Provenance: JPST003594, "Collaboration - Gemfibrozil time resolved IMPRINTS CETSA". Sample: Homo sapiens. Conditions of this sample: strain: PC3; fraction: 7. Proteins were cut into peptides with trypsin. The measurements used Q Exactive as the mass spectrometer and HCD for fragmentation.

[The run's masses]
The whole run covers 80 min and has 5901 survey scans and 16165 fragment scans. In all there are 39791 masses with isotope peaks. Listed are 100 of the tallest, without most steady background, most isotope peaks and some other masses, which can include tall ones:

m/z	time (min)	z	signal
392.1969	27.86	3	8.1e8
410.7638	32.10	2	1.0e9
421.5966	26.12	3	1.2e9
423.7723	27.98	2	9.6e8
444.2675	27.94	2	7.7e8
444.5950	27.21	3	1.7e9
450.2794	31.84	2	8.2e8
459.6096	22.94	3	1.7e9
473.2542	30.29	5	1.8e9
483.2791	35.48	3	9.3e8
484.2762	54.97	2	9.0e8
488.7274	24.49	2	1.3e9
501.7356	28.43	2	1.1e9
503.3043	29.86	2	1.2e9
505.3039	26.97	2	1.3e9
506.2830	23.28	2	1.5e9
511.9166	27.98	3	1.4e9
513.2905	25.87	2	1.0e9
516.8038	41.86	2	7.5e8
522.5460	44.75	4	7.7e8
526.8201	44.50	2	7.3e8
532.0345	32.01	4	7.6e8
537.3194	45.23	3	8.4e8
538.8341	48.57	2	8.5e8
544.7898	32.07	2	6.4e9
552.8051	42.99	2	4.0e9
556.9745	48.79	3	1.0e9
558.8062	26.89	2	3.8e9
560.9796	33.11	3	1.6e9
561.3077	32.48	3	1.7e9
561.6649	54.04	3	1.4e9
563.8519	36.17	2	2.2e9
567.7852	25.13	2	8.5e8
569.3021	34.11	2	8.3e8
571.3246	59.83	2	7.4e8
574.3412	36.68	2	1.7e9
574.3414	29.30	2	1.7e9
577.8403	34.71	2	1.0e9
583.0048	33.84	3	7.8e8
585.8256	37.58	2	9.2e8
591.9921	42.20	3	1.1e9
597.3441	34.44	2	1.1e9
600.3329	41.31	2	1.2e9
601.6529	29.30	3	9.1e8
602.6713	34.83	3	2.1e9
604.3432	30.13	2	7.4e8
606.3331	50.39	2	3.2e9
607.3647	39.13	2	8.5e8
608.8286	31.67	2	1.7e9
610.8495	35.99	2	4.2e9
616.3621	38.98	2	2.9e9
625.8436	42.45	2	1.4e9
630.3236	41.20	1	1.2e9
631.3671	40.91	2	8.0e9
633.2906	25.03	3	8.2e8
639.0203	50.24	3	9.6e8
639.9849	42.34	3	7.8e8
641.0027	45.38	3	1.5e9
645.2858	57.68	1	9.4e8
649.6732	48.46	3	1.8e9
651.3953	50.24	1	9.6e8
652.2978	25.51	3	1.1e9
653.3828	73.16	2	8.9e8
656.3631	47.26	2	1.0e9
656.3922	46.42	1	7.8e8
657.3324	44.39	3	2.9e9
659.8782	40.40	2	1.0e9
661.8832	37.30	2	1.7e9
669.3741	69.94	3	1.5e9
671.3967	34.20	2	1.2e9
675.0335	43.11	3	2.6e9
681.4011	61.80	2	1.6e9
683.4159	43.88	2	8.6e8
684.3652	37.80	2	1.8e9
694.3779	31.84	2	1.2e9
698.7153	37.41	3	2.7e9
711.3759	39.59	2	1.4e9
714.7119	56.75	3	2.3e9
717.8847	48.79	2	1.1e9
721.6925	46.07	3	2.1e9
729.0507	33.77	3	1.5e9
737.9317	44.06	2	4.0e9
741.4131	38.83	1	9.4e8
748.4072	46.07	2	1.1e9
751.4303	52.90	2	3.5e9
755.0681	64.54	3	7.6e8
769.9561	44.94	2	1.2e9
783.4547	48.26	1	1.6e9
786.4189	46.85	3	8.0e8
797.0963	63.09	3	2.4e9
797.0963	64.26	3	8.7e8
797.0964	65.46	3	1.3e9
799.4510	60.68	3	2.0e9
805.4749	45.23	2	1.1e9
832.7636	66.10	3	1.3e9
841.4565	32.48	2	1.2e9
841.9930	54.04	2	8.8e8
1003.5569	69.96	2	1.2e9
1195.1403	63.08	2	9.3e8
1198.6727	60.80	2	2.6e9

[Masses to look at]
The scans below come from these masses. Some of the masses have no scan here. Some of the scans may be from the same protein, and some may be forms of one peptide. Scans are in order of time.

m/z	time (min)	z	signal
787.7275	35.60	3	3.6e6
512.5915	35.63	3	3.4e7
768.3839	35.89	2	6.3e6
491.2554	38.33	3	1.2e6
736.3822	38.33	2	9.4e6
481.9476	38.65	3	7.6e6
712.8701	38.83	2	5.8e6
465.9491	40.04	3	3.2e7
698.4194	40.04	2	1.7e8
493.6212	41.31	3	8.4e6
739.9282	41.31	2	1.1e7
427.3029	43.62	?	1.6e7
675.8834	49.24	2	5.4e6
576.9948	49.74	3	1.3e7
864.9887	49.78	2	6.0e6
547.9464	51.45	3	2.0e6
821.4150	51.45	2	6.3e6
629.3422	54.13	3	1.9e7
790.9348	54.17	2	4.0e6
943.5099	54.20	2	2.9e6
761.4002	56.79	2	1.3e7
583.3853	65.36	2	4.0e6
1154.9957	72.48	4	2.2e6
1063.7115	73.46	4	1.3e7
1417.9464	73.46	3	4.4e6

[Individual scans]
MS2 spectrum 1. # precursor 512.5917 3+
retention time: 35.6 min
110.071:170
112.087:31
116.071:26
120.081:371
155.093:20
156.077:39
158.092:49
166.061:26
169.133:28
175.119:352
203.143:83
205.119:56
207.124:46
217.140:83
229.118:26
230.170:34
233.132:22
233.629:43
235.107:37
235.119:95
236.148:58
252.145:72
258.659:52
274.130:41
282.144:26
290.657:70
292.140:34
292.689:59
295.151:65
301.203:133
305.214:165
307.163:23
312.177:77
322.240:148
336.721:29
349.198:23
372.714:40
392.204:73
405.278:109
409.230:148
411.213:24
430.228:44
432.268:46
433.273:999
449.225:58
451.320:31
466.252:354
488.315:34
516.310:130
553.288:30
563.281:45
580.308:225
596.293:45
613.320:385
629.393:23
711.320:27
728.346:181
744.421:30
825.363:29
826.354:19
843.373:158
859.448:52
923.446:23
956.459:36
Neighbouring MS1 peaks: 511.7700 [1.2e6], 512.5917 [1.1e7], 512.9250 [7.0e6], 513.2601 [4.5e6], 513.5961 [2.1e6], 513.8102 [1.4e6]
ID: [TMTpro]-QM[Oxidation]LDDFGPHR [near certain]
From: Uroporphyrinogen decarboxylase (UROD, P06132)
Peak labels: [(110.071, "H immonium"), (112.087, "R-NH3 immonium"), (120.081, "F immonium"), (158.092, "y1-NH3"), (175.119, "y1"), (205.119, "y3++"), (207.124, "internal PH-CO"), (229.118, "internal LD"), (233.629, "y4++"), (235.119, "internal PH"), (292.140, "internal GPH"), (295.151, "y2-NH3"), (305.214, "intact tag"), (307.163, "y5++"), (312.177, "y2"), (392.204, "y3-NH3"), (405.278, "a1"), (409.230, "y3"), (433.273, "b1"), (449.225, "y4-NH3"), (466.252, "y4"), (516.310, "b2-CH4SO"), (563.281, "b2-NH3"), (580.308, "b2"), (596.293, "y5-NH3"), (613.320, "y5"), (629.393, "b3-CH4SO"), (711.320, "y6-NH3"), (728.346, "y6"), (744.421, "b4-CH4SO"), (825.363, "y7-H2O"), (826.354, "y7-NH3"), (843.373, "y7"), (859.448, "b5-CH4SO"), (923.446, "b5"), (956.459, "y8")]

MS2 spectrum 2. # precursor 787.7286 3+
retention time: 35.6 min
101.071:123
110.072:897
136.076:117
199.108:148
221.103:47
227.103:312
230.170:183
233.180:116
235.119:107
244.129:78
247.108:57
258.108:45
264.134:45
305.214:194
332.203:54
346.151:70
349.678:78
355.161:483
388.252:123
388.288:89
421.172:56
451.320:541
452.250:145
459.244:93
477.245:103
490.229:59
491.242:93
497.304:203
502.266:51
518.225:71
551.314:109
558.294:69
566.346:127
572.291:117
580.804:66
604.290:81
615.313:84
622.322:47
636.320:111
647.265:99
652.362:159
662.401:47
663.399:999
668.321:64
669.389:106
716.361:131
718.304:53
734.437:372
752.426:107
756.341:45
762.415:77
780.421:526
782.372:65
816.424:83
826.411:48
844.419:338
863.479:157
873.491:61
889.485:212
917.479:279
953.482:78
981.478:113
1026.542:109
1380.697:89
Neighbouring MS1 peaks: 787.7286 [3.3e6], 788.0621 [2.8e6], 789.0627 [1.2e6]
ID: [TMTpro]-M[Oxidation]YTQHPEQYEAPDK[TMTpro] [near certain]
From: Transportin-2 (TNPO2, O14787)
Peak labels: [(101.071, "Q immonium"), (110.072, "H immonium"), (136.076, "Y immonium"), (199.108, "internal PE-CO"), (227.103, "internal PE"), (235.119, "internal HP"), (258.108, "internal EQ"), (305.214, "intact tag"), (332.203, "y3++"), (355.161, "internal PEQ"), (421.172, "internal EQY"), (451.320, "y1"), (452.250, "b1"), (491.242, "b5++"), (518.225, "internal PEQY"), (551.314, "b2-CH4SO"), (566.346, "y2"), (604.290, "b7++"), (615.313, "b2"), (647.265, "internal PEQYE"), (652.362, "b3-CH4SO"), (663.399, "y3"), (668.321, "b8++"), (716.361, "b3"), (718.304, "internal PEQYEA"), (734.437, "y4"), (780.421, "b4-CH4SO"), (816.424, "a4"), (826.411, "b4-H2O"), (844.419, "b4"), (863.479, "y5"), (917.479, "b5-CH4SO"), (953.482, "a5"), (981.478, "b5"), (1026.542, "y6"), (1380.697, "y9")]

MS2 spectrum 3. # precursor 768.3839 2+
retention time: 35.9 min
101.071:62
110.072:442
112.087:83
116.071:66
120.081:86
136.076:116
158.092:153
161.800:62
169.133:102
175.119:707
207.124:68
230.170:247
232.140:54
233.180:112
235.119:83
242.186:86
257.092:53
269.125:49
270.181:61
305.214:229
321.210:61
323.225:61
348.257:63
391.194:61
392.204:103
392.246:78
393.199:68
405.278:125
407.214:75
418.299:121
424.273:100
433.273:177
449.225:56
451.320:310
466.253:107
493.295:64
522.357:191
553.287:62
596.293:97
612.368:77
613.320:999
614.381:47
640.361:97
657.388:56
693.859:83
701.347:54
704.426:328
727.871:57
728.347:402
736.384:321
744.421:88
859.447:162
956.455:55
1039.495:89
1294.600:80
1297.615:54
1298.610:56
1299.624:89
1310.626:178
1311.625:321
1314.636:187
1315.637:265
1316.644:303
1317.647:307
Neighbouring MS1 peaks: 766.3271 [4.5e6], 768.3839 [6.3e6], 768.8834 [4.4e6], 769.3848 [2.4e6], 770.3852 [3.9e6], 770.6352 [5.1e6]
The same neutral mass as scan 1, in a different charge state and at about the same time. Recurring here: scan 1's b1, y1, y4, y5, y6 and y8.
ID: [TMTpro]-QM[Oxidation]LDDFGPHR [near certain]
From: Uroporphyrinogen decarboxylase (UROD, P06132)
Peak labels: [(101.071, "Q immonium"), (110.072, "H immonium"), (112.087, "R-NH3 immonium"), (120.081, "F immonium"), (158.092, "y1-NH3"), (175.119, "y1"), (305.214, "intact tag"), (392.204, "y3-NH3"), (405.278, "a1"), (433.273, "b1"), (449.225, "y4-NH3"), (466.253, "y4"), (596.293, "y5-NH3"), (613.320, "y5"), (728.347, "y6"), (736.384, "parent-CH4SO++"), (744.421, "b4-CH4SO"), (859.447, "b5-CH4SO"), (956.455, "y8"), (1039.495, "y9-CH4SO")]

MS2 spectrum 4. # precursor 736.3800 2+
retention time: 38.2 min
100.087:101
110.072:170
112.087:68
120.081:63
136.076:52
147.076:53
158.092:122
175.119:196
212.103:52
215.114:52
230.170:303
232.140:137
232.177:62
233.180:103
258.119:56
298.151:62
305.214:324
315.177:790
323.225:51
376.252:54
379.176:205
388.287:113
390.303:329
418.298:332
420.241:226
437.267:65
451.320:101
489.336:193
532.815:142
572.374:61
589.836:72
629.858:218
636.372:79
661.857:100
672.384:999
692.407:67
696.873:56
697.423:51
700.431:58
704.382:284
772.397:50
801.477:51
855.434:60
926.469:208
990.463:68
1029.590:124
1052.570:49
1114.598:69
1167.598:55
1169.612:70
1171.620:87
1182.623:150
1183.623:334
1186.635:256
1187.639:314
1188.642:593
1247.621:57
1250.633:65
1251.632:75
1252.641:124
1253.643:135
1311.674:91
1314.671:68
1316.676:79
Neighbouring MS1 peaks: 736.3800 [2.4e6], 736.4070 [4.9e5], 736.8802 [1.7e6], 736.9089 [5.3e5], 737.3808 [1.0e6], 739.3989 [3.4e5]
ID: [TMTpro]-IAM[Oxidation]QTLDM[Oxidation]GR [near certain]
From: Short-chain specific acyl-CoA dehydrogenase, mitochondrial (ACADS, P16219)
Peak labels: [(112.087, "R-NH3 immonium"), (158.092, "y1-NH3"), (175.119, "y1"), (215.114, "y2-NH3"), (232.140, "y2"), (305.214, "intact tag"), (315.177, "y3-CH4SO"), (379.176, "y3"), (390.303, "a1"), (418.298, "b1"), (489.336, "b2"), (572.374, "b3-CH4SO"), (636.372, "b3"), (700.431, "b4-CH4SO"), (704.382, "parent-CH4SO++"), (772.397, "y7-CH4SO"), (801.477, "b5-CH4SO"), (990.463, "y9-CH4SO"), (1029.590, "b7-CH4SO")]

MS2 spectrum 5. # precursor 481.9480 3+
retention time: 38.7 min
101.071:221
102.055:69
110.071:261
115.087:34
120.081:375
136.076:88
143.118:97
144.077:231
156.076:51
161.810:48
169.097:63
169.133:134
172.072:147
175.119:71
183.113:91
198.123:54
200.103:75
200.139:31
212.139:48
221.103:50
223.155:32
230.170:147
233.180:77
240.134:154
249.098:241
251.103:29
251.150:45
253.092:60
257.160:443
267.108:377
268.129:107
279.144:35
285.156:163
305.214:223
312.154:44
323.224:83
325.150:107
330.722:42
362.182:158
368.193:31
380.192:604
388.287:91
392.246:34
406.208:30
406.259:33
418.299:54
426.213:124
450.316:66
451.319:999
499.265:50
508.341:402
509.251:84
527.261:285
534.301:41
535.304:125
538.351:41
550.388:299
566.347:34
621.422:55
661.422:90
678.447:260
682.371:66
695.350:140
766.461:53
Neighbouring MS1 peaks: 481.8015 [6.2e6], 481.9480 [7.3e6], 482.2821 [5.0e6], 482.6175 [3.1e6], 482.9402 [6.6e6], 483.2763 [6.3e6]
ID: EHLFPAAQVK[TMTpro] [near certain]
From: Short-chain specific acyl-CoA dehydrogenase, mitochondrial (ACADS, P16219)
Peak labels: [(101.071, "Q immonium"), (102.055, "a1"), (110.071, "H immonium"), (120.081, "F immonium"), (169.097, "internal PA"), (200.103, "internal AQ"), (223.155, "internal HL-CO"), (240.134, "internal PAA"), (249.098, "b2-H2O"), (251.150, "internal HL"), (267.108, "b2"), (305.214, "intact tag"), (362.182, "b3-H2O"), (368.193, "internal PAAQ"), (380.192, "b3"), (451.319, "y1"), (499.265, "a4"), (509.251, "b4-H2O"), (527.261, "b4"), (550.388, "y2"), (661.422, "y3-NH3"), (678.447, "y3"), (695.350, "b6")]

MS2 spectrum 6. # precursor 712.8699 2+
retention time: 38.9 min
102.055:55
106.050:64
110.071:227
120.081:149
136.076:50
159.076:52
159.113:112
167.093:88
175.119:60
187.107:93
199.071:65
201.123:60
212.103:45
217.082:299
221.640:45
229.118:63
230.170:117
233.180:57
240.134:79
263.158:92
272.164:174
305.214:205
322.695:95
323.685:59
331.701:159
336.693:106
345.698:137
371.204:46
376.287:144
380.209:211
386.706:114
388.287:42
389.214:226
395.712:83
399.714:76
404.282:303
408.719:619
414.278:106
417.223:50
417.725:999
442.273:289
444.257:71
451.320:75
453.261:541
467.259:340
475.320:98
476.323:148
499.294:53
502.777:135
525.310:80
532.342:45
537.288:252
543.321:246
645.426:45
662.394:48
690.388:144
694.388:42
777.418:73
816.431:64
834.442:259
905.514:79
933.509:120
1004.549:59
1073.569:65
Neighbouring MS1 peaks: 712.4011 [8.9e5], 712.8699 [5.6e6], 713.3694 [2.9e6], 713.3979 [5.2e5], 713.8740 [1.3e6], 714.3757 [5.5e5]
ID: [TMTpro]-HTFSGVASVES [near certain]
From: Alpha-2-HS-glycoprotein (AHSG, P12763, Bos taurus), a common contaminant
Peak labels: [(102.055, "E immonium"), (106.050, "y1"), (110.071, "H immonium"), (120.081, "F immonium"), (159.076, "internal AS"), (159.113, "internal SV-CO"), (187.107, "internal SV"), (201.123, "internal VE-CO"), (217.082, "y2-H2O"), (229.118, "internal VE"), (305.214, "intact tag"), (408.719, "b5-H2O++"), (414.278, "a1"), (417.725, "b5++"), (442.273, "b1"), (467.259, "b6++"), (502.777, "b7++"), (525.310, "b2-H2O"), (537.288, "b8-H2O++"), (543.321, "b2"), (662.394, "a3"), (690.388, "b3"), (777.418, "b4"), (816.431, "b5-H2O"), (834.442, "b5"), (905.514, "a6"), (933.509, "b6"), (1004.549, "b7"), (1073.569, "b8-H2O")]

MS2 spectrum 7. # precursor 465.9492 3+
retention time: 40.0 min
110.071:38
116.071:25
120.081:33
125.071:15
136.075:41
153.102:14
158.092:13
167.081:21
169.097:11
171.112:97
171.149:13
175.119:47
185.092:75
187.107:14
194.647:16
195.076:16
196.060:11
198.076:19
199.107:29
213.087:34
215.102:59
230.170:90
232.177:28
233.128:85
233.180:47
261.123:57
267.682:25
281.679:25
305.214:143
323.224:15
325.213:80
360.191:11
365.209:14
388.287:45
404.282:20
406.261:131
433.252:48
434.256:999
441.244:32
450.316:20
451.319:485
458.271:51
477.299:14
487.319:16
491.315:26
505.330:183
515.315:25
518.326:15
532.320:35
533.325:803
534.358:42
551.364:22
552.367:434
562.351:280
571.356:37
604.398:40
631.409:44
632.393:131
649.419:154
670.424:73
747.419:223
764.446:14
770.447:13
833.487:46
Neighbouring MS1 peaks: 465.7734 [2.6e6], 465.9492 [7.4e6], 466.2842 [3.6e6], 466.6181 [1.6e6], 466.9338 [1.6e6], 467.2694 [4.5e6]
ID: [TMTpro]-EVVDPTK[TMTpro] [near certain]
From: Alpha-2-HS-glycoprotein (AHSG, P12763, Bos taurus), a common contaminant
Peak labels: [(171.112, "internal PT-CO"), (185.092, "internal DP-CO"), (187.107, "internal VD-CO"), (199.107, "internal PT"), (213.087, "internal DP"), (215.102, "internal VD"), (267.682, "y2-H2O++"), (305.214, "intact tag"), (325.213, "y3++"), (406.261, "a1"), (434.256, "b1"), (451.319, "y1"), (505.330, "a2"), (515.315, "b2-H2O"), (533.325, "b2"), (534.358, "y2-H2O"), (552.367, "y2"), (604.398, "a3"), (631.409, "y3-H2O"), (632.393, "b3"), (649.419, "y3"), (747.419, "b4"), (764.446, "y4")]

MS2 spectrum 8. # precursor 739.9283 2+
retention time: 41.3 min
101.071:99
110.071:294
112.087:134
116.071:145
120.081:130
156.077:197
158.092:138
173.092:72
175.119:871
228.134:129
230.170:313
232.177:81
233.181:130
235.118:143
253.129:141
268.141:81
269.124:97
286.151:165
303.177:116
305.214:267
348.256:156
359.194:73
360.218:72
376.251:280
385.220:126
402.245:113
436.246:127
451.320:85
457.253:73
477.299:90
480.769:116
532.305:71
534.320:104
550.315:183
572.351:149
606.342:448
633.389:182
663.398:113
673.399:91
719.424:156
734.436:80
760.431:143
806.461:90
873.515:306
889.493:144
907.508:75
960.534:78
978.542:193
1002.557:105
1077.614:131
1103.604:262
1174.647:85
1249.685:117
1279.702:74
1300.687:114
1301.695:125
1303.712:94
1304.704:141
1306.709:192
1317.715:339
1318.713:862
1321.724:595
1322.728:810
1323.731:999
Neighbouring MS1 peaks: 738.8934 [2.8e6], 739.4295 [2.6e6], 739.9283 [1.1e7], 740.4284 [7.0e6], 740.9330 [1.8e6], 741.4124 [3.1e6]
ID: [TMTpro]-ATEISTAVVQR [near certain]
From: Formin-binding protein 4 (FNBP4, Q8N3X1)
Peak labels: [(101.071, "Q immonium"), (112.087, "R-NH3 immonium"), (158.092, "y1-NH3"), (175.119, "y1"), (286.151, "y2-NH3"), (303.177, "y2"), (305.214, "intact tag"), (348.256, "a1"), (359.194, "internal STAV"), (376.251, "b1"), (385.220, "y3-NH3"), (402.245, "y3"), (477.299, "b2"), (572.351, "y5"), (606.342, "b3"), (673.399, "y6"), (719.424, "b4"), (760.431, "y7"), (806.461, "b5"), (873.515, "y8"), (889.493, "b6-H2O"), (907.508, "b6"), (960.534, "b7-H2O"), (978.542, "b7"), (1002.557, "y9"), (1077.614, "b8"), (1103.604, "y10")]

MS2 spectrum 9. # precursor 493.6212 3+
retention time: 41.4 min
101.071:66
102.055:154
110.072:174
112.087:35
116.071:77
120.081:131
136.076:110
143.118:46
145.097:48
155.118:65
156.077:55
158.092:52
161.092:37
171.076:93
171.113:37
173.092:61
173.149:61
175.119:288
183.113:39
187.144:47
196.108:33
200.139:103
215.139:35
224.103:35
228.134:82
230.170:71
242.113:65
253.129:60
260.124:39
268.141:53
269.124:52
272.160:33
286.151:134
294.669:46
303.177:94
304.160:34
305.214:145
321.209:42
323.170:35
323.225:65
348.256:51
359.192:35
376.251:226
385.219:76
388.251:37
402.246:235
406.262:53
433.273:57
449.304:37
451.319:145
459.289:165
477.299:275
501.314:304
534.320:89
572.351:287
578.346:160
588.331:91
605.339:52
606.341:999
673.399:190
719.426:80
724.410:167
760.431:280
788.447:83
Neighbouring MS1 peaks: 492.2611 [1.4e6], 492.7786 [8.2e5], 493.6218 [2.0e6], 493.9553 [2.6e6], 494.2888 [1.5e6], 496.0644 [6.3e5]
Same neutral mass as scan 8, in a different charge state and at about the same time. Recurring here: scan 8's b3, b4, y1, y2, y3, y5, y6 and y7.
ID: [TMTpro]-ATEISTAVVQR [near certain]
From: Formin-binding protein 4 (FNBP4, Q8N3X1)
Peak labels: [(101.071, "Q immonium"), (102.055, "E immonium"), (112.087, "R-NH3 immonium"), (143.118, "internal AV-CO"), (145.097, "internal TA-CO"), (158.092, "y1-NH3"), (171.113, "internal AV"), (173.092, "internal TA"), (175.119, "y1"), (200.139, "internal VQ-CO"), (228.134, "internal VQ"), (242.113, "internal STA-H2O"), (260.124, "internal STA"), (272.160, "internal TAV"), (286.151, "y2-NH3"), (303.177, "y2"), (305.214, "intact tag"), (348.256, "a1"), (359.192, "internal STAV"), (376.251, "b1"), (385.219, "y3-NH3"), (402.246, "y3"), (449.304, "a2"), (459.289, "b2-H2O"), (477.299, "b2"), (501.314, "y4"), (572.351, "y5"), (578.346, "a3"), (588.331, "b3-H2O"), (606.341, "b3"), (673.399, "y6"), (719.426, "b4"), (760.431, "y7"), (788.447, "b5-H2O")]

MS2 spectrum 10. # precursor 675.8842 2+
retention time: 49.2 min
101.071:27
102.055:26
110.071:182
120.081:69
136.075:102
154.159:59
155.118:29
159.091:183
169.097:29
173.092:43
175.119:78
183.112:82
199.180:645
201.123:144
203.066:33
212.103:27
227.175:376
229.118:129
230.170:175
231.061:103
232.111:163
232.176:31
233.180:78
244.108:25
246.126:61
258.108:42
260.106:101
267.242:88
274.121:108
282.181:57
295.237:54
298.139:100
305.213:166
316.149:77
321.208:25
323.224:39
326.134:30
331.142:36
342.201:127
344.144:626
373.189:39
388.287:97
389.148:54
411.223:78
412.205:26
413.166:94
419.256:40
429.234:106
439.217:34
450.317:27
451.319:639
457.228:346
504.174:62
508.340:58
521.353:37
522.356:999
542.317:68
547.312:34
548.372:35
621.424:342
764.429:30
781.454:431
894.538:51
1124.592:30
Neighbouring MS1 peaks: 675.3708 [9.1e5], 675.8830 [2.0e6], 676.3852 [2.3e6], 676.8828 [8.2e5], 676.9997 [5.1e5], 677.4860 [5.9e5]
ID: ILDDIC[Carbamidomethyl]VAK[TMTpro] [near certain]
From: Lysine--tRNA ligase (KARS1, Q15046)
Peak labels: [(199.180, "a2"), (201.123, "internal LD-CO"), (203.066, "internal DD-CO"), (227.175, "b2"), (229.118, "internal LD"), (231.061, "internal DD"), (232.111, "internal C[Carbamidomethyl]V-CO"), (246.126, "internal IC[Carbamidomethyl]-CO"), (260.106, "internal C[Carbamidomethyl]V"), (274.121, "internal IC[Carbamidomethyl]"), (305.213, "intact tag"), (331.142, "internal C[Carbamidomethyl]VA"), (342.201, "b3"), (344.144, "internal LDD"), (373.189, "internal IC[Carbamidomethyl]V"), (389.148, "internal DIC[Carbamidomethyl]"), (429.234, "a4"), (439.217, "b4-H2O"), (451.319, "y1"), (457.228, "b4"), (504.174, "internal DDIC[Carbamidomethyl]"), (522.356, "y2"), (621.424, "y3"), (764.429, "y4-NH3"), (781.454, "y4"), (894.538, "y5"), (1124.592, "y7")]

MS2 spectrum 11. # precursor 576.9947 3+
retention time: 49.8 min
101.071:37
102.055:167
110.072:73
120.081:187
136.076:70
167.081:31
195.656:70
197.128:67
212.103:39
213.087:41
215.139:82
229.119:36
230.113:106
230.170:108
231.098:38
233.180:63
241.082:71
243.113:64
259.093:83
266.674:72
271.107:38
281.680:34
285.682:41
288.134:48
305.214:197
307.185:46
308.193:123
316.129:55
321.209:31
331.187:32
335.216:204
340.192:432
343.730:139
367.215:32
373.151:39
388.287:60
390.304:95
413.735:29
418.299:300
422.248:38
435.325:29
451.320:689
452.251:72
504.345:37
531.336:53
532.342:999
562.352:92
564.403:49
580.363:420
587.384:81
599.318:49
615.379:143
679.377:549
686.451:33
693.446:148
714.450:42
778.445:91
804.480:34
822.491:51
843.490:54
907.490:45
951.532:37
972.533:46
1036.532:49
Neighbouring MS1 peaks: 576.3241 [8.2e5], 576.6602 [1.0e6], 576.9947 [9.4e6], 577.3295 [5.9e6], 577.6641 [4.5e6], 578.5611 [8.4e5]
ID: [TMTpro]-INM[Oxidation]VEELEK[TMTpro] [near certain]
From: Lysine--tRNA ligase (KARS1, Q15046)
Peak labels: [(102.055, "E immonium"), (229.119, "internal VE"), (231.098, "internal EE-CO"), (241.082, "internal EE-H2O"), (259.093, "internal EE"), (281.680, "y2-H2O++"), (305.214, "intact tag"), (390.304, "a1"), (418.299, "b1"), (451.320, "y1"), (504.345, "a2"), (532.342, "b2"), (562.352, "y2-H2O"), (580.363, "y2"), (599.318, "y7++"), (615.379, "b3-CH4SO"), (679.377, "b3"), (693.446, "y3"), (714.450, "b4-CH4SO"), (778.445, "b4"), (804.480, "y4-H2O"), (822.491, "y4"), (843.490, "b5-CH4SO"), (907.490, "b5"), (951.532, "y5"), (972.533, "b6-CH4SO"), (1036.532, "b6")]

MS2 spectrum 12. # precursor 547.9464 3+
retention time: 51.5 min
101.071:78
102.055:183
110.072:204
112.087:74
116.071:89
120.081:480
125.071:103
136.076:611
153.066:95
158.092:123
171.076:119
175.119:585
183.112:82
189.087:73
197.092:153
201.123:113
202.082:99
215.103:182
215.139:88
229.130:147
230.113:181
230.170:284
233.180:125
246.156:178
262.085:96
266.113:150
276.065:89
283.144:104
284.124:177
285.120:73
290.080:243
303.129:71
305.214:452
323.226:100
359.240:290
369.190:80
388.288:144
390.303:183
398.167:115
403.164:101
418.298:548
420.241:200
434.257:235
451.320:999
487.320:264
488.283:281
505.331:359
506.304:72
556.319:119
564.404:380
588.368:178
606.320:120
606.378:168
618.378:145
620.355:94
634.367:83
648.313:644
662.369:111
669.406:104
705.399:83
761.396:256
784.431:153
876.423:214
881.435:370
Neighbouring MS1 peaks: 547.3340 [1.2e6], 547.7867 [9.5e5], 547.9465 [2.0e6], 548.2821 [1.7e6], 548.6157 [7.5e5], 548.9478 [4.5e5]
ID: [TMTpro]-LSTC[Carbamidomethyl]DLC[Carbamidomethyl]EIAR [near certain]
From: AMP deaminase 3 (AMPD3, Q01432)
Peak labels: [(102.055, "E immonium"), (112.087, "R-NH3 immonium"), (158.092, "y1-NH3"), (175.119, "y1"), (229.130, "y2-NH3"), (246.156, "y2"), (305.214, "intact tag"), (359.240, "y3"), (390.303, "a1"), (403.164, "internal LC[Carbamidomethyl]E"), (418.298, "b1"), (487.320, "b2-H2O"), (488.283, "y4"), (505.331, "b2"), (588.368, "b3-H2O"), (606.378, "b3"), (648.313, "y5"), (761.396, "y6"), (876.423, "y7"), (881.435, "b5")]

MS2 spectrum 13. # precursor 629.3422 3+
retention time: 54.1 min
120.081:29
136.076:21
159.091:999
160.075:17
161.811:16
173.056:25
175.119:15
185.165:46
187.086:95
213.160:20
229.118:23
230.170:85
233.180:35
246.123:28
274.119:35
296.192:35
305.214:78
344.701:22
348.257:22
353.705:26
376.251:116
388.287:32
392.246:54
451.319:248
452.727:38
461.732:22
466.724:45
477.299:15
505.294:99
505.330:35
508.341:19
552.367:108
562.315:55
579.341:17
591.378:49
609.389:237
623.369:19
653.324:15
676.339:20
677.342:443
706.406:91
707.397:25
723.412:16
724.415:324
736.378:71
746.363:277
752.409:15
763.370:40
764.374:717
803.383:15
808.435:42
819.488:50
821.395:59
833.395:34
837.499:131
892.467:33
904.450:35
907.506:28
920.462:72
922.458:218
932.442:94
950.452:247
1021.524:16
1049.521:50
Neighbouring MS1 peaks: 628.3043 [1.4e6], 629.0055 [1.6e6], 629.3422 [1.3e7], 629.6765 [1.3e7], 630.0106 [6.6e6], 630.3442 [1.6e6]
ID: [TMTpro]-AEGDSWVLN[Deamidated]GTK[TMTpro] [near certain]
From: Short-chain specific acyl-CoA dehydrogenase, mitochondrial (ACADS, P16219)
Peak labels: [(159.091, "W immonium"), (173.056, "internal GD"), (185.165, "internal VL-CO"), (213.160, "internal VL"), (229.118, "internal LN[Deamidated]"), (246.123, "internal SW-CO"), (274.119, "internal SW"), (296.192, "y3-H2O++"), (305.214, "intact tag"), (348.257, "a1"), (353.705, "y4-H2O++"), (376.251, "b1"), (451.319, "y1"), (477.299, "a2"), (505.294, "b2"), (552.367, "y2"), (562.315, "b3"), (591.378, "y3-H2O"), (609.389, "y3"), (677.342, "b4"), (706.406, "y4-H2O"), (724.415, "y4"), (736.378, "a5"), (746.363, "b5-H2O"), (764.374, "b5"), (819.488, "y5-H2O"), (837.499, "y5"), (922.458, "a6"), (932.442, "b6-H2O"), (950.452, "b6"), (1021.524, "a7"), (1049.521, "b7")]

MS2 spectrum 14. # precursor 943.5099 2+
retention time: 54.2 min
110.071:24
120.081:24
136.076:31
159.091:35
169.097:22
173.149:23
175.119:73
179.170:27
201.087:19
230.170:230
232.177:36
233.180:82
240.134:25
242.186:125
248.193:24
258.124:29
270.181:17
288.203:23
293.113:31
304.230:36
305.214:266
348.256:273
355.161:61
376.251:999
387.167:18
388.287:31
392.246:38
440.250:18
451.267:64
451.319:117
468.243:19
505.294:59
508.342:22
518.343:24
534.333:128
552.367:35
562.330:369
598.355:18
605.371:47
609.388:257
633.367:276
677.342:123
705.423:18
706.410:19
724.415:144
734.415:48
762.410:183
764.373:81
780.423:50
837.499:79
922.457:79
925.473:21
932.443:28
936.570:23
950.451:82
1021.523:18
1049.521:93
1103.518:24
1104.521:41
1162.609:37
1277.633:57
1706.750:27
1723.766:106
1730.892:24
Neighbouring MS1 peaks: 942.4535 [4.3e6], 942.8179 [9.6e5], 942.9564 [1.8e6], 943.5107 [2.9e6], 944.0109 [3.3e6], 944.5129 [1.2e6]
The same neutral mass as scan 13, in a different charge state and at about the same time. Recurring here: that scan's b5, b6, b7, y1, y2, y3, y4 and y5.
ID: [TMTpro]-AEGDSWVLN[Deamidated]GTK[TMTpro] [near certain]
From: Short-chain specific acyl-CoA dehydrogenase, mitochondrial (ACADS, P16219)
Peak labels: [(159.091, "W immonium"), (305.214, "intact tag"), (348.256, "a1"), (376.251, "b1"), (451.319, "y1"), (505.294, "b2"), (552.367, "y2"), (609.388, "y3"), (677.342, "b4"), (706.410, "y4-H2O"), (724.415, "y4"), (764.373, "b5"), (837.499, "y5"), (922.457, "a6"), (932.443, "b6-H2O"), (936.570, "y6"), (950.451, "b6"), (1021.523, "a7"), (1049.521, "b7"), (1162.609, "b8"), (1277.633, "b9")]

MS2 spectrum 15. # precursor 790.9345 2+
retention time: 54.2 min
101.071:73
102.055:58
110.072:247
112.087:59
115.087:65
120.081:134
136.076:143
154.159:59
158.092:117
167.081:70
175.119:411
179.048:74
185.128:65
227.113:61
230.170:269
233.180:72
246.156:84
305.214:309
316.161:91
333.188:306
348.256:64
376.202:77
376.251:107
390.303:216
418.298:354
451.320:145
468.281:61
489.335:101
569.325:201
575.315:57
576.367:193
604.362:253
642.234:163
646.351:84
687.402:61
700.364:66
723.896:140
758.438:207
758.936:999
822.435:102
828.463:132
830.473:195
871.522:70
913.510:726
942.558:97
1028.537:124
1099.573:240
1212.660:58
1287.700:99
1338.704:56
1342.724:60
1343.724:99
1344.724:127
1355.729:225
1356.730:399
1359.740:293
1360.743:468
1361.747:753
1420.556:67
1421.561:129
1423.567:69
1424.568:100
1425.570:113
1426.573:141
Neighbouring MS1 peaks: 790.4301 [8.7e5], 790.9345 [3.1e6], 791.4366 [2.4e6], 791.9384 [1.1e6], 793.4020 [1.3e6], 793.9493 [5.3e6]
ID: [TMTpro]-LADM[Oxidation]ALALESAR [near certain]
From: Short-chain specific acyl-CoA dehydrogenase, mitochondrial (ACADS, P16219)
Peak labels: [(102.055, "E immonium"), (112.087, "R-NH3 immonium"), (158.092, "y1-NH3"), (175.119, "y1"), (246.156, "y2"), (305.214, "intact tag"), (316.161, "y3-NH3"), (333.188, "y3"), (390.303, "a1"), (418.298, "b1"), (489.335, "b2"), (575.315, "y5"), (576.367, "a3"), (604.362, "b3"), (646.351, "y6"), (687.402, "b4-CH4SO"), (758.438, "b5-CH4SO"), (758.936, "parent-CH4SO++"), (822.435, "b5"), (830.473, "y8"), (871.522, "b6-CH4SO"), (913.510, "y9-CH4SO"), (942.558, "b7-CH4SO"), (1028.537, "y10-CH4SO"), (1099.573, "y11-CH4SO")]

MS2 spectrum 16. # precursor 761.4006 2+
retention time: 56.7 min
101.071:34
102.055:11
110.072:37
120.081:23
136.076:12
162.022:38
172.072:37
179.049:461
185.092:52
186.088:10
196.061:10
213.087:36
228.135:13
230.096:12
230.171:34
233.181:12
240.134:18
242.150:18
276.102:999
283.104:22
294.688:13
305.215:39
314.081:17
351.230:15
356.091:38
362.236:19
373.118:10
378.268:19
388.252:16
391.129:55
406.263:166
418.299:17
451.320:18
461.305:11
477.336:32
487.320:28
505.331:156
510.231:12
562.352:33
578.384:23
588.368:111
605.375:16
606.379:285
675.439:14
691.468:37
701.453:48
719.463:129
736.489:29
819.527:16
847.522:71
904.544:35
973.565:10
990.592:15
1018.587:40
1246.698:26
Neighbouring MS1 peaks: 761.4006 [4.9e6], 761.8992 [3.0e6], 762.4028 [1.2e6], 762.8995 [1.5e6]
ID: [TMTpro]-TVTLQGNLDPC[Carbamidomethyl] [near certain]
From: Uroporphyrinogen decarboxylase (UROD, P06132)
Peak labels: [(101.071, "Q immonium"), (172.072, "internal GN"), (179.049, "y1"), (185.092, "internal DP-CO"), (186.088, "internal QG"), (213.087, "internal DP"), (228.135, "internal NL"), (242.150, "internal LQ"), (276.102, "y2"), (305.215, "intact tag"), (373.118, "y3-H2O"), (378.268, "a1"), (391.129, "y3"), (406.263, "b1"), (477.336, "a2"), (487.320, "b2-H2O"), (505.331, "b2"), (578.384, "a3"), (588.368, "b3-H2O"), (606.379, "b3"), (691.468, "a4"), (701.453, "b4-H2O"), (719.463, "b4"), (819.527, "a5"), (847.522, "b5"), (904.544, "b6"), (990.592, "a7"), (1018.587, "b7"), (1246.698, "b9")]

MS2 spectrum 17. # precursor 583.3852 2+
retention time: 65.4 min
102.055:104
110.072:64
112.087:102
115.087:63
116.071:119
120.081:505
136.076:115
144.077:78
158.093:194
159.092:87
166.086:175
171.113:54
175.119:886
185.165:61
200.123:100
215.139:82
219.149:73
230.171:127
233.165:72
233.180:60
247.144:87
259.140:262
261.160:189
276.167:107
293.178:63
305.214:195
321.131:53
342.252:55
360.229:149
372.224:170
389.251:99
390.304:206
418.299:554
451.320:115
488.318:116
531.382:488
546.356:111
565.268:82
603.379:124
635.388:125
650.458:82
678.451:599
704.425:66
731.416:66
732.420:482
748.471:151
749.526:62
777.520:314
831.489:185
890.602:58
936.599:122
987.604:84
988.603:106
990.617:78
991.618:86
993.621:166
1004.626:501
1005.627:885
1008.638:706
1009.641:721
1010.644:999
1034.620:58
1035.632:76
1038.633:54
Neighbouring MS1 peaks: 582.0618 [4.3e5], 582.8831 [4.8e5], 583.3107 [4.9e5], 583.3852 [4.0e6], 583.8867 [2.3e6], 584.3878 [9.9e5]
ID: [TMTpro]-LIFVLTR [near certain]
From: Transportin-2 (TNPO2, O14787)
Peak labels: [(112.087, "R-NH3 immonium"), (120.081, "F immonium"), (158.093, "y1-NH3"), (175.119, "y1"), (259.140, "y2-NH3"), (276.167, "y2"), (305.214, "intact tag"), (360.229, "internal IFV"), (372.224, "y3-NH3"), (389.251, "y3"), (390.304, "a1"), (418.299, "b1"), (488.318, "y4"), (531.382, "b2"), (635.388, "y5"), (650.458, "a3"), (678.451, "b3"), (748.471, "y6"), (749.526, "a4"), (777.520, "b4"), (890.602, "b5")]

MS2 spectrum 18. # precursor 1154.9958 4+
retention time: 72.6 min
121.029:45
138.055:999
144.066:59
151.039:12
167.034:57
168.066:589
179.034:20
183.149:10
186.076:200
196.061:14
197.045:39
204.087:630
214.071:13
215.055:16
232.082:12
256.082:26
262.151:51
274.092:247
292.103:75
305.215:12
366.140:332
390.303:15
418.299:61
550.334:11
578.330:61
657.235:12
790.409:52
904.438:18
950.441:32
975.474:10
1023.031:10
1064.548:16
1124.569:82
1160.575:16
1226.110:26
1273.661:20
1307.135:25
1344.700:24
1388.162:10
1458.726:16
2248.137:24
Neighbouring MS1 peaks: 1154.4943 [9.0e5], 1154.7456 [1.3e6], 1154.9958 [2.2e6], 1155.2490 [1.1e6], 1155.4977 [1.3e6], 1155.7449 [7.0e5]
ID: [TMTpro]-LC[Carbamidomethyl]PDC[Carbamidomethyl]PLLAPLN[Glycan:HexNAc5Hex6NeuAc2]DSR picked at isotope +2 [very likely]
From: Alpha-2-HS-glycoprotein (AHSG, P12763, Bos taurus), a common contaminant
Peak labels: [(138.055, "oxonium HexNAc fragment"), (144.066, "oxonium HexNAc fragment"), (168.066, "oxonium HexNAc-2H2O"), (186.076, "oxonium HexNAc-H2O"), (204.087, "oxonium HexNAc"), (262.151, "y2"), (274.092, "oxonium NeuAc-H2O"), (292.103, "oxonium NeuAc"), (305.215, "intact tag"), (366.140, "oxonium HexHexNAc"), (390.303, "a1"), (418.299, "b1"), (550.334, "a2"), (578.330, "b2"), (657.235, "oxonium HexHexNAcNeuAc"), (790.409, "b4"), (950.441, "b5"), (1023.031, "Y0++"), (1124.569, "Y1++"), (1160.575, "b7"), (1226.110, "Y2++"), (1273.661, "b8"), (1307.135, "Y3++"), (1344.700, "b9"), (1388.162, "Y4++"), (2248.137, "Y1")]

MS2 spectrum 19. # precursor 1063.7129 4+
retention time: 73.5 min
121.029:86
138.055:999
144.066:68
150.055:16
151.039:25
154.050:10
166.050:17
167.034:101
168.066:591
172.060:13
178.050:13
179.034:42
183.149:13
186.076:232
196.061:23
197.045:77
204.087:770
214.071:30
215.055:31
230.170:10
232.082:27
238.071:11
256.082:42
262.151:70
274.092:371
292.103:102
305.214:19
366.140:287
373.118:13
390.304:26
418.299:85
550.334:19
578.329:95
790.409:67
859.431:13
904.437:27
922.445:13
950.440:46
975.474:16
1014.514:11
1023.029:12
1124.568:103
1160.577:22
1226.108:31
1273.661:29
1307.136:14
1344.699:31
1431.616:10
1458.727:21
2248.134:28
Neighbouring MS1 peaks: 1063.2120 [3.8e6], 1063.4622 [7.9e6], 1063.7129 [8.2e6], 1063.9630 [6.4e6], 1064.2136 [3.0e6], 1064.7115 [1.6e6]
ID: [TMTpro]-LC[Carbamidomethyl]PDC[Carbamidomethyl]PLLAPLN[Glycan:HexNAc4Hex5NeuAc2]DSR picked at isotope +2 [very likely]
From: Alpha-2-HS-glycoprotein (AHSG, P12763, Bos taurus), a common contaminant
Peak labels: [(138.055, "oxonium HexNAc fragment"), (144.066, "oxonium HexNAc fragment"), (168.066, "oxonium HexNAc-2H2O"), (186.076, "oxonium HexNAc-H2O"), (204.087, "oxonium HexNAc"), (262.151, "y2"), (274.092, "oxonium NeuAc-H2O"), (292.103, "oxonium NeuAc"), (305.214, "intact tag"), (366.140, "oxonium HexHexNAc"), (373.118, "internal C[Carbamidomethyl]PD"), (390.304, "a1"), (418.299, "b1"), (550.334, "a2"), (578.329, "b2"), (790.409, "b4"), (922.445, "a5"), (950.440, "b5"), (1023.029, "Y0++"), (1124.568, "Y1++"), (1160.577, "b7"), (1226.108, "Y2++"), (1273.661, "b8"), (1307.136, "Y3++"), (1344.699, "b9"), (2248.134, "Y1")]

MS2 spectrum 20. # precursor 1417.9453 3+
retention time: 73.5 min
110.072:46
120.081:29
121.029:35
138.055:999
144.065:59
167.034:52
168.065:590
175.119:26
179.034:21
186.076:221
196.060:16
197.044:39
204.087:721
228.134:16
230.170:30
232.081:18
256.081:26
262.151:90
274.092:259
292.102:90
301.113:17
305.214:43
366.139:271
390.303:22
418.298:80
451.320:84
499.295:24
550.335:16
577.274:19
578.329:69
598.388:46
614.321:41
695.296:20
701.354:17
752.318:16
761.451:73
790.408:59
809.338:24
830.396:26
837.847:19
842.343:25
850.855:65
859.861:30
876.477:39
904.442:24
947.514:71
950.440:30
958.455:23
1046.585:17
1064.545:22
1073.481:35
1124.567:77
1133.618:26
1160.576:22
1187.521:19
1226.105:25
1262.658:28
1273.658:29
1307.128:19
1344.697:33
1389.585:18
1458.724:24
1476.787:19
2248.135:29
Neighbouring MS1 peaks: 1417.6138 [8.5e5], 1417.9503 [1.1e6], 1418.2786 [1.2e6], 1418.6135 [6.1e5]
ID: [TMTpro]-LC[Carbamidomethyl]PDC[Carbamidomethyl]PLLAPLN[Glycan:HexNAc4Hex5NeuAc2]DSR picked at isotope +2 [very likely]
From: Alpha-2-HS-glycoprotein (AHSG, P12763, Bos taurus), a common contaminant
Peak labels: [(138.055, "oxonium HexNAc fragment"), (144.065, "oxonium HexNAc fragment"), (168.065, "oxonium HexNAc-2H2O"), (175.119, "y1"), (186.076, "oxonium HexNAc-H2O"), (204.087, "oxonium HexNAc"), (228.134, "internal LN"), (262.151, "y2"), (274.092, "oxonium NeuAc-H2O"), (292.102, "oxonium NeuAc"), (305.214, "intact tag"), (366.139, "oxonium HexHexNAc"), (390.303, "a1"), (418.298, "b1"), (550.335, "a2"), (578.329, "b2"), (701.354, "y6"), (790.408, "b4"), (950.440, "b5"), (1124.567, "Y1++"), (1160.576, "b7"), (1226.105, "Y2++"), (1273.658, "b8"), (1307.128, "Y3++"), (1344.697, "b9"), (2248.135, "Y1")]

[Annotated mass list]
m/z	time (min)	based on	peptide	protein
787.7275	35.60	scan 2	[TMTpro]-M[Oxidation]YTQHPEQYEAPDK[TMTpro]	TNPO2
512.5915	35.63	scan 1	[TMTpro]-QM[Oxidation]LDDFGPHR	UROD
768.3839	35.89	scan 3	[TMTpro]-QM[Oxidation]LDDFGPHR	UROD
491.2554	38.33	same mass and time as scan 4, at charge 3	[TMTpro]-IAM[Oxidation]QTLDM[Oxidation]GR	ACADS
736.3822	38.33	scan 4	[TMTpro]-IAM[Oxidation]QTLDM[Oxidation]GR	ACADS
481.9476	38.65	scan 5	EHLFPAAQVK[TMTpro]	ACADS
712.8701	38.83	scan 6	[TMTpro]-HTFSGVASVES	AHSG of Bos taurus, a contaminant
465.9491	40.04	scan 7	[TMTpro]-EVVDPTK[TMTpro]	AHSG of Bos taurus, a contaminant
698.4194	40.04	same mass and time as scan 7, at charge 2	[TMTpro]-EVVDPTK[TMTpro]	AHSG of Bos taurus, a contaminant
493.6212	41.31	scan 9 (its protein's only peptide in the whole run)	[TMTpro]-ATEISTAVVQR	FNBP4 (rests on one peptide)
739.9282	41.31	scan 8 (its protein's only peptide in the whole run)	[TMTpro]-ATEISTAVVQR	FNBP4 (rests on one peptide)
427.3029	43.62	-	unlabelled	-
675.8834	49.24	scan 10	ILDDIC[Carbamidomethyl]VAK[TMTpro]	KARS1
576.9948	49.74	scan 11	[TMTpro]-INM[Oxidation]VEELEK[TMTpro]	KARS1
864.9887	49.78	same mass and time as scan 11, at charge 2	[TMTpro]-INM[Oxidation]VEELEK[TMTpro]	KARS1
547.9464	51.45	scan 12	[TMTpro]-LSTC[Carbamidomethyl]DLC[Carbamidomethyl]EIAR	AMPD3
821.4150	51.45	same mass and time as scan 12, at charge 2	[TMTpro]-LSTC[Carbamidomethyl]DLC[Carbamidomethyl]EIAR	AMPD3
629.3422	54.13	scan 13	[TMTpro]-AEGDSWVLN[Deamidated]GTK[TMTpro]	ACADS
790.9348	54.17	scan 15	[TMTpro]-LADM[Oxidation]ALALESAR	ACADS
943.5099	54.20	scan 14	[TMTpro]-AEGDSWVLN[Deamidated]GTK[TMTpro]	ACADS
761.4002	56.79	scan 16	[TMTpro]-TVTLQGNLDPC[Carbamidomethyl]	UROD
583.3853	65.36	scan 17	[TMTpro]-LIFVLTR	TNPO2
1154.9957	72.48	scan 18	[TMTpro]-LC[Carbamidomethyl]PDC[Carbamidomethyl]PLLAPLN[Glycan:HexNAc5Hex6NeuAc2]DSR picked at isotope +2	AHSG of Bos taurus, a contaminant
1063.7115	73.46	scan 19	[TMTpro]-LC[Carbamidomethyl]PDC[Carbamidomethyl]PLLAPLN[Glycan:HexNAc4Hex5NeuAc2]DSR picked at isotope +2	AHSG of Bos taurus, a contaminant
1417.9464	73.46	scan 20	[TMTpro]-LC[Carbamidomethyl]PDC[Carbamidomethyl]PLLAPLN[Glycan:HexNAc4Hex5NeuAc2]DSR picked at isotope +2	AHSG of Bos taurus, a contaminant

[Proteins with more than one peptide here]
- Scans 1, 3 and 16: 2 peptides of Uroporphyrinogen decarboxylase (UROD, P06132). These scans cover residues 298-308 and 323-332 of its 367 residues.
- Scans 2 and 17: 2 peptides of Transportin-2 (TNPO2, O14787). These scans cover residues 48-54 and 622-635 of its 897 residues.
- Scans 4, 5, 13, 14 and 15: 4 peptides of Short-chain specific acyl-CoA dehydrogenase, mitochondrial (ACADS, P16219). These scans cover residues 63-72, 172-183, 263-272 and 314-325 of its 412 residues.
- Scans 6, 7, 18, 19 and 20: 3 peptides of Alpha-2-HS-glycoprotein (AHSG, P12763, Bos taurus), a common contaminant. These scans cover residues 145-159, 212-218 and 313-323 of its 359 residues.
- Scans 10 and 11: 2 peptides of Lysine--tRNA ligase (KARS1, Q15046). These scans cover residues 394-402 and 422-430 of its 597 residues.